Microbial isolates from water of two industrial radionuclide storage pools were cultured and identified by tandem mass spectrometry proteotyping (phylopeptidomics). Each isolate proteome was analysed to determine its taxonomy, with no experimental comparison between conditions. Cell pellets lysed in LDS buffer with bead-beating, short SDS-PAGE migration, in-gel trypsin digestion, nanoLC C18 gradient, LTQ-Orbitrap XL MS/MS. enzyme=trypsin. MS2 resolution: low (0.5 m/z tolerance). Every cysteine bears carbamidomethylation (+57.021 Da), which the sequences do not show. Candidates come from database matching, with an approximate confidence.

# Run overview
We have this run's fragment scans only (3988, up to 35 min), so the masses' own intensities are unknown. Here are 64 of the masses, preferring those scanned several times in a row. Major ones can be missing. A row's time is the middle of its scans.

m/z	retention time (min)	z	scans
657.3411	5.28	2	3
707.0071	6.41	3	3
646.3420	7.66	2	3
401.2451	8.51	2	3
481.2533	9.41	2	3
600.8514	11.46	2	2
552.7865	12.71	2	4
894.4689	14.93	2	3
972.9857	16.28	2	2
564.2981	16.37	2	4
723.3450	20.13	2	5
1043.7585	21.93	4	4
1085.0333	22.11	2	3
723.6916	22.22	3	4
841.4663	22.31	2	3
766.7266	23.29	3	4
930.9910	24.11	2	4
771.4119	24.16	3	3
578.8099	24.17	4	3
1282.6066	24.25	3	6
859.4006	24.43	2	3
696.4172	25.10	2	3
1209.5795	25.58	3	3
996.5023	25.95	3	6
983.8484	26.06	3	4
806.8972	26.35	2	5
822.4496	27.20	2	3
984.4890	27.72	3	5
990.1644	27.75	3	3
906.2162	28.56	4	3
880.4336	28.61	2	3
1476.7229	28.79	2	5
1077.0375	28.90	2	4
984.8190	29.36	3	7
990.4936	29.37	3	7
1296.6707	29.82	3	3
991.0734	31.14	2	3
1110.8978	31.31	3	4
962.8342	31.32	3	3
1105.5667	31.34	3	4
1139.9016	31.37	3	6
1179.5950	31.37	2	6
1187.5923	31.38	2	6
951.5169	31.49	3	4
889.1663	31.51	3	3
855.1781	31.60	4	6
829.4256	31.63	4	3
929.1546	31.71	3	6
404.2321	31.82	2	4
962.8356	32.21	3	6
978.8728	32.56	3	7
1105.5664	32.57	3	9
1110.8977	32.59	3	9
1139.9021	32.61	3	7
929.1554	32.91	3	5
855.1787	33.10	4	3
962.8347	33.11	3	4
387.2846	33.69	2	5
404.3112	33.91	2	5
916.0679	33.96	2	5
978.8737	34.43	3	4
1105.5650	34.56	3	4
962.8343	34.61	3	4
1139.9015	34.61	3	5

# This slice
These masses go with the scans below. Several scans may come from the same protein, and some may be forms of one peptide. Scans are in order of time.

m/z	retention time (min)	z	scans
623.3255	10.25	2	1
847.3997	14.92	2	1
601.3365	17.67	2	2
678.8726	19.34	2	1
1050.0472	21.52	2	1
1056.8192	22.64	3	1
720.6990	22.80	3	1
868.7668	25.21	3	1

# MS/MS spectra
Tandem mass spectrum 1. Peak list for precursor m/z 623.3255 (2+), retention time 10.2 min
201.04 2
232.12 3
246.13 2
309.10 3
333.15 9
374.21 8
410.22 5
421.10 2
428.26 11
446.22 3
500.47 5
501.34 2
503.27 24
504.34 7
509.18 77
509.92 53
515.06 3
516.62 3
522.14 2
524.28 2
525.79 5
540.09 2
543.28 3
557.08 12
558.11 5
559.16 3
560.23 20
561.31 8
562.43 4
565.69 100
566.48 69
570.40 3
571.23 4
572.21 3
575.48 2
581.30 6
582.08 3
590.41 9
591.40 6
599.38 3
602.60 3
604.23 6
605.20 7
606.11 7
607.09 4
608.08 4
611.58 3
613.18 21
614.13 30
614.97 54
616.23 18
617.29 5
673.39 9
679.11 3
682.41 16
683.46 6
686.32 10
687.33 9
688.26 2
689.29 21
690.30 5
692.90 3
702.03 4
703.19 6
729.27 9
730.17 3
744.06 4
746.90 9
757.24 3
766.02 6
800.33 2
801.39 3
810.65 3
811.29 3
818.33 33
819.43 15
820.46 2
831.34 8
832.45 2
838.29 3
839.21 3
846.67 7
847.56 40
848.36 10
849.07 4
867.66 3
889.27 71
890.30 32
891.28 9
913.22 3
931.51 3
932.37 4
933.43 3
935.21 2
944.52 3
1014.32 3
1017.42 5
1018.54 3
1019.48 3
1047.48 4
Identified fragments: y10²⁺ 565.69; y9²⁺ 509.18; y8 889.27; y7 818.33; y8 13C 890.30; precursor-H2O²⁺ 614.13; y6 689.29; y5 560.23; y7 13C 819.43; b4 428.26; b6 686.32; y3 333.15; y5 13C 561.31; y9 1017.42; y6 13C 690.30; b4-H2O 410.22; y2 232.12; y4 446.22; y9 13C 1018.54; a2 201.04
Candidates:
  DIKAEENITGR, 99%
Source protein: Transcription termination factor Rho (rho, A0A1C0XJR4, Ralstonia pickettii)

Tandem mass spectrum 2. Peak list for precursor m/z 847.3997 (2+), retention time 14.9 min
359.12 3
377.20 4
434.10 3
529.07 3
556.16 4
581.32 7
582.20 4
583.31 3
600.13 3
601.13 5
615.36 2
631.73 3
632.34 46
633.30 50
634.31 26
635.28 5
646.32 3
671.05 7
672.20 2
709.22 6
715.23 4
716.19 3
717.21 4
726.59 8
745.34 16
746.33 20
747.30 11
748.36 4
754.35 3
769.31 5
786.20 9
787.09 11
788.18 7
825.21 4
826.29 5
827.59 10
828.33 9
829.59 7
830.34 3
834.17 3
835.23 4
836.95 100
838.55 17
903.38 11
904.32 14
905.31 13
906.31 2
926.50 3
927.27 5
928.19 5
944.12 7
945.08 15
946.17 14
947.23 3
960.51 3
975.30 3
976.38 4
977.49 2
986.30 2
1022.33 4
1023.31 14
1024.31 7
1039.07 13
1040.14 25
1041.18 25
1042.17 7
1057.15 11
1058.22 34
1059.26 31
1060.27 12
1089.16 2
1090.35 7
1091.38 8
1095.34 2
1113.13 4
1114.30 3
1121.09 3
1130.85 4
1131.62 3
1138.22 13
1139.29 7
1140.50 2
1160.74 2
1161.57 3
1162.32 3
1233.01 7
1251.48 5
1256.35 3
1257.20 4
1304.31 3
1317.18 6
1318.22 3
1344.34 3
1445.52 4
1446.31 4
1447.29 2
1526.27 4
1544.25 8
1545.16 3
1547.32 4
Identified fragments: precursor-H2O²⁺ 838.55; y9 1023.31; y10 1138.22; a8 828.33; y13²⁺ 726.59; y10 13C 1139.29; y9 13C 1024.31; y5 581.32; y6 709.22; y11 1251.48; b5 556.16; y3 377.20; y3-H2O 359.12; b10-H2O 1095.34
Candidates:
  IEEALDGQEQGFETK, 90%
Source protein: peptidylprolyl isomerase (slyD, A0A2P4RJN4, Ralstonia pickettii)

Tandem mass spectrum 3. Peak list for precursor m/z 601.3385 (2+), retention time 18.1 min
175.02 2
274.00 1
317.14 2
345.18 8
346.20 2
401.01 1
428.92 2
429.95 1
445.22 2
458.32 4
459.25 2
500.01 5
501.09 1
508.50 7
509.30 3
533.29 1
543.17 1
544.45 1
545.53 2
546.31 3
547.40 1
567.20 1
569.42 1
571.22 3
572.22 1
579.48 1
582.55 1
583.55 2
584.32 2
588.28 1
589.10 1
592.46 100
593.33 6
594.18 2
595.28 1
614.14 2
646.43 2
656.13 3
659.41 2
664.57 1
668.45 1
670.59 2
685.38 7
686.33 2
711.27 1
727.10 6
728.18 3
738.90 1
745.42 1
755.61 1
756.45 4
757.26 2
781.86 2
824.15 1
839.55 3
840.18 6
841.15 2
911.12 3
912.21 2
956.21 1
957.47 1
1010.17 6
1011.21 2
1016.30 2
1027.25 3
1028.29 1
Identified fragments: precursor-H2O²⁺ 592.46; y3 345.18; y6 685.38; y7 756.45; y4 458.32; y5 571.22; y6 13C 686.33; y1 175.02; y7 13C 757.26; y4 13C 459.25; y5 13C 572.22
Candidates:
  QGPYANLIAVR, 90%

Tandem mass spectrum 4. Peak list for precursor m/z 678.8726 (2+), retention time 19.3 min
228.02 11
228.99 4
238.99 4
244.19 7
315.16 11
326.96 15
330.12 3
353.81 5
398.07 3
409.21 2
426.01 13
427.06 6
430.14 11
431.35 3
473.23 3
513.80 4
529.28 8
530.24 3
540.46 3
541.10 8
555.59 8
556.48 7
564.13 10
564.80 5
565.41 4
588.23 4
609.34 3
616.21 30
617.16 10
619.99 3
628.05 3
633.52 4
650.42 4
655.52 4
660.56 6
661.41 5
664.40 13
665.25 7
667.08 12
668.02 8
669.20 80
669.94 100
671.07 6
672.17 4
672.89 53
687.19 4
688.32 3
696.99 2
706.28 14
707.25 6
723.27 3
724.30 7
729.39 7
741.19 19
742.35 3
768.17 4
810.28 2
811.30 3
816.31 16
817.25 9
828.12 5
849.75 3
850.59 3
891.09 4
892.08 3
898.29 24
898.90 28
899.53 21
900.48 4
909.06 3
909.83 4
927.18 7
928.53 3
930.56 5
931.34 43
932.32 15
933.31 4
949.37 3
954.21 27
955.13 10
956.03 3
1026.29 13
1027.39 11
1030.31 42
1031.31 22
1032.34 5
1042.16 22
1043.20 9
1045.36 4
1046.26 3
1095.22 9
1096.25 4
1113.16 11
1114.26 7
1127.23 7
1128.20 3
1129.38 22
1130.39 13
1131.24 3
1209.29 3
Identified fragments: precursor-H2O²⁺ 669.94; y9 931.34; y10 1030.31; y6 616.21; y11 1129.38; y10 13C 1031.31; b10 1042.16; b7 741.19; y8 816.31; y9 13C 932.32; b3 326.96; b4 426.01; y11 13C 1130.39; b11 1113.16; y4 430.14; y3 315.16; b2 228.02; y6 13C 617.16; b11-H2O 1095.22; y8 13C 817.25; b10 13C 1043.20; b5 541.10; y5 529.28; b9 927.18; b11 13C 1114.26; b8 828.12; a4 398.07; b6 628.05; b7 13C 742.35; b8-NH3 811.30; y5 13C 530.24; b7-H2O 723.27; b8-H2O 810.28
Candidates:
  INVVDSLSVDAPK, 99%
Source protein: Large ribosomal subunit protein uL4 (rplD, B2UEL8, Ralstonia pickettii)

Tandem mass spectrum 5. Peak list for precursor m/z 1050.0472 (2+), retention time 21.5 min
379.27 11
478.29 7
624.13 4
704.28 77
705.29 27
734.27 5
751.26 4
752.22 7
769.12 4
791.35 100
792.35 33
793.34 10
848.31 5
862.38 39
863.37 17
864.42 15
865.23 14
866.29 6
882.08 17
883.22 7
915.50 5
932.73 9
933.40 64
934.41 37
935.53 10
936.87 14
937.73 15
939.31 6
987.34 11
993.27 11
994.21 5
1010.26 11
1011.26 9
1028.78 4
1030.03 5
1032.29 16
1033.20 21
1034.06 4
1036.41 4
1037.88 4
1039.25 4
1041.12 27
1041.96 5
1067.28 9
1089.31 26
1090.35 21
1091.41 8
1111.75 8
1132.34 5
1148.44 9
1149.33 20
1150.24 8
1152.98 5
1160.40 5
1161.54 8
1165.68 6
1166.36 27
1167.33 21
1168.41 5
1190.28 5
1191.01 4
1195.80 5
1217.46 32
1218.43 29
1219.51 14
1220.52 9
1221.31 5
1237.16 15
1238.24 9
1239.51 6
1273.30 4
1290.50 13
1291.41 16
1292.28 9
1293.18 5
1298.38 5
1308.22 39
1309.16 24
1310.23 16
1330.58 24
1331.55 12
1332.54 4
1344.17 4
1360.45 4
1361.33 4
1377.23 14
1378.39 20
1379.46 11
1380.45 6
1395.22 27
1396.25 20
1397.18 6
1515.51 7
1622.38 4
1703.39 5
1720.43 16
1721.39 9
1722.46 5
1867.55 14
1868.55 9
Identified fragments: y7 791.35; y6 704.28; y9 933.40; y8 862.38; y9 13C 934.41; y7 13C 792.35; y13 1217.46; y13 13C 1218.43; precursor-H2O²⁺ 1041.12; y6 13C 705.29; b12 1166.36; y11 1089.31; y14 1330.58; y11 13C 1090.35; b12 13C 1167.33; b12-NH3 1149.33; y8 13C 863.37; y10 1032.29; b14-NH3 1291.41; y19²⁺ 936.87; b14-H2O 1290.50; y14 13C 1331.55; y3 379.27; b10 1010.26; b10-NH3 or y20²⁺ 993.27; b11 1067.28; b12-H2O 1148.44; b10 13C 1011.26; b14-NH3 13C 1292.28; b12-NH3 13C 1150.24; y16 1515.51; y4 478.29; b7-NH3 752.22; b9 939.31; y12 1160.40; b7-H2O 751.26; b6-NH3 624.13; b7 769.12
Candidates:
  LLQDNGQLGAGVAASPEVFGR, 99%
Source protein: Large ribosomal subunit protein uL4 (rplD, B2UEL8, Ralstonia pickettii)

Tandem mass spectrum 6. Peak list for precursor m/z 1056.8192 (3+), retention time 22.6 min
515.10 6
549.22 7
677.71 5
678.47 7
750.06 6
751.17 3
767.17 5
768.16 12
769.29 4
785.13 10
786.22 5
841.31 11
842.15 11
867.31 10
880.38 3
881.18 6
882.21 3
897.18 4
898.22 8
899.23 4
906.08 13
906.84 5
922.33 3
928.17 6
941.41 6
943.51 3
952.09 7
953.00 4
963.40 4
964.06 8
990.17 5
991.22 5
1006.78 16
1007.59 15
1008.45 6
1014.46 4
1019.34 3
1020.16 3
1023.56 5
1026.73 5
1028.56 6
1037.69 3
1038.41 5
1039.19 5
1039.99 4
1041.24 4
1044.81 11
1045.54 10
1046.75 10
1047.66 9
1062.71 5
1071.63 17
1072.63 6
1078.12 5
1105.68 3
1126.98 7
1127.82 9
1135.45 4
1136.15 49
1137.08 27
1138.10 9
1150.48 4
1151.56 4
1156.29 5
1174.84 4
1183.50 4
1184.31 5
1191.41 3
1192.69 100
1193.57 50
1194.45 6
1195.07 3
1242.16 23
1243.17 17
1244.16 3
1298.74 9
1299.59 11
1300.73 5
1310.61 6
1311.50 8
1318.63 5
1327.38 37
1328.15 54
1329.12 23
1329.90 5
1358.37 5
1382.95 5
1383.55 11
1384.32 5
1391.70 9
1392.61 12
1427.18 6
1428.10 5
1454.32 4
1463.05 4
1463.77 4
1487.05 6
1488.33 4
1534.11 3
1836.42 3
Identified fragments: y21²⁺ 1192.69; y20²⁺ 1136.15; y24²⁺ 1327.38; y22²⁺ 1242.16; y19²⁺ 1071.63; y18²⁺ 1006.78; y16²⁺ 906.08; y23²⁺ 1299.59; y15²⁺ 841.31; y8-NH3 867.31; y25²⁺ 1391.70; y5 549.22; b24²⁺ 1310.61; y9 941.41; b5 515.10; y26²⁺ 1427.18; y17²⁺ 963.40
Candidates:
  LSDAQGNVIEESDEPMVYLHGGYDGTFPK, 99%
Source protein: peptidylprolyl isomerase (slyD, A0A2P4RJN4, Ralstonia pickettii)

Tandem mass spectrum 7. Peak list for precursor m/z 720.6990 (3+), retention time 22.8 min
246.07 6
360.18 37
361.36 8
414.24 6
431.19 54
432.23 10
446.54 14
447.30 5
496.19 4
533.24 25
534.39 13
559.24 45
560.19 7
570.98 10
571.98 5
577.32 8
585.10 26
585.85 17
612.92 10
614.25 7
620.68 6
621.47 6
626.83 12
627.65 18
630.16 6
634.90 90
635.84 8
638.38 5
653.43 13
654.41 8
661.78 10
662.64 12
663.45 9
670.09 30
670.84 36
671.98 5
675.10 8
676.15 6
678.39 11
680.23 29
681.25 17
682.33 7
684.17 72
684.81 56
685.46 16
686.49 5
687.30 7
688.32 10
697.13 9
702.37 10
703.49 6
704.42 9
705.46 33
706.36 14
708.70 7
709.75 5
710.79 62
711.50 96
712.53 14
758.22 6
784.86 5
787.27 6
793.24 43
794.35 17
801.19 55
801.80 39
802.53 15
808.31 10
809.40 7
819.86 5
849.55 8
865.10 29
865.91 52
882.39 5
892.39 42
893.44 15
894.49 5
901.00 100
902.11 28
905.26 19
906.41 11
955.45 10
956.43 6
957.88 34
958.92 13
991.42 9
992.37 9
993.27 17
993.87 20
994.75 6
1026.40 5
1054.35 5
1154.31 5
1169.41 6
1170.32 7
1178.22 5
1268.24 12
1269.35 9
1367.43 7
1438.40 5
Identified fragments: b16²⁺ 901.00; b11²⁺ 634.90; b12²⁺ 684.17; b13-H2O²⁺ 710.79; b14²⁺ 801.19; y4 431.19; b15²⁺ 865.91; y5 559.24; y7 793.24; y8 892.39; y3 360.18; b17²⁺ 957.88; b10²⁺ 585.10; b18²⁺ 993.87; y7 13C 794.35; y8 13C 893.44; y12²⁺ 678.39; b6-H2O 688.32; y4 13C 432.23; y9 991.42; y3 13C 361.36; y5 13C 560.19; b10 1169.41; y2 246.07; y4-NH3 414.24; b7-H2O 787.27; y15²⁺ 819.86; y9²⁺ 496.19
Candidates:
  DYNEALVHQVVVAYQANAR, 99%
Source protein: Large ribosomal subunit protein uL4 (rplD, B2UEL8, Ralstonia pickettii)

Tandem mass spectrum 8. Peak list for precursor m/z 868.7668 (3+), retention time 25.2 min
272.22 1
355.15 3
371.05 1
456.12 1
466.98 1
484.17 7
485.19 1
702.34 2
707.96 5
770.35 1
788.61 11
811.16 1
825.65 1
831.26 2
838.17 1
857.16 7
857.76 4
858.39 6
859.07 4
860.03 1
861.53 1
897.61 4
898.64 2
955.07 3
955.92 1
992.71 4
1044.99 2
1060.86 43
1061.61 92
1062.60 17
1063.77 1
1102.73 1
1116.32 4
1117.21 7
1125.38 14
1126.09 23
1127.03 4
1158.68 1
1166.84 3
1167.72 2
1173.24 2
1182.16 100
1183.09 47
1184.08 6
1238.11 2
Identified fragments: y20²⁺ 1182.16; y18²⁺ 1060.86; y19²⁺ or y9 1125.38; y13²⁺ or y20³⁺ 788.61; b4 484.17; y18³⁺ 707.96; y15²⁺ 897.61; y16²⁺ 955.07; b3 355.15; b20²⁺ 1166.84; b4 13C 485.19
Candidates:
  LQLEPDDAFGDYDQELIKIEPR, 99%
Source protein: peptidylprolyl isomerase (slyD, A0A2P4RJN4, Ralstonia pickettii)

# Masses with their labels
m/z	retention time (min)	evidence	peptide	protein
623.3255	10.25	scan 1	DIKAEENITGR	rho
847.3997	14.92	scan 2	IEEALDGQEQGFETK	slyD
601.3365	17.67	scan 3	QGPYANLIAVR	-
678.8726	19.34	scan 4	INVVDSLSVDAPK	rplD
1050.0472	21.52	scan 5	LLQDNGQLGAGVAASPEVFGR	rplD
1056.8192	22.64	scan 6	LSDAQGNVIEESDEPMVYLHGGYDGTFPK	slyD
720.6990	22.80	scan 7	DYNEALVHQVVVAYQANAR	rplD
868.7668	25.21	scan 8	LQLEPDDAFGDYDQELIKIEPR	slyD

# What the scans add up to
- Scans 2, 6 and 8: 3 peptides of peptidylprolyl isomerase (slyD, A0A2P4RJN4, Ralstonia pickettii). These scans cover residues 15-80 of its 175 residues.
- Scans 4, 5 and 7: 3 peptides of Large ribosomal subunit protein uL4 (rplD, B2UEL8, Ralstonia pickettii). These scans cover residues 5-44 and 123-135 of its 206 residues.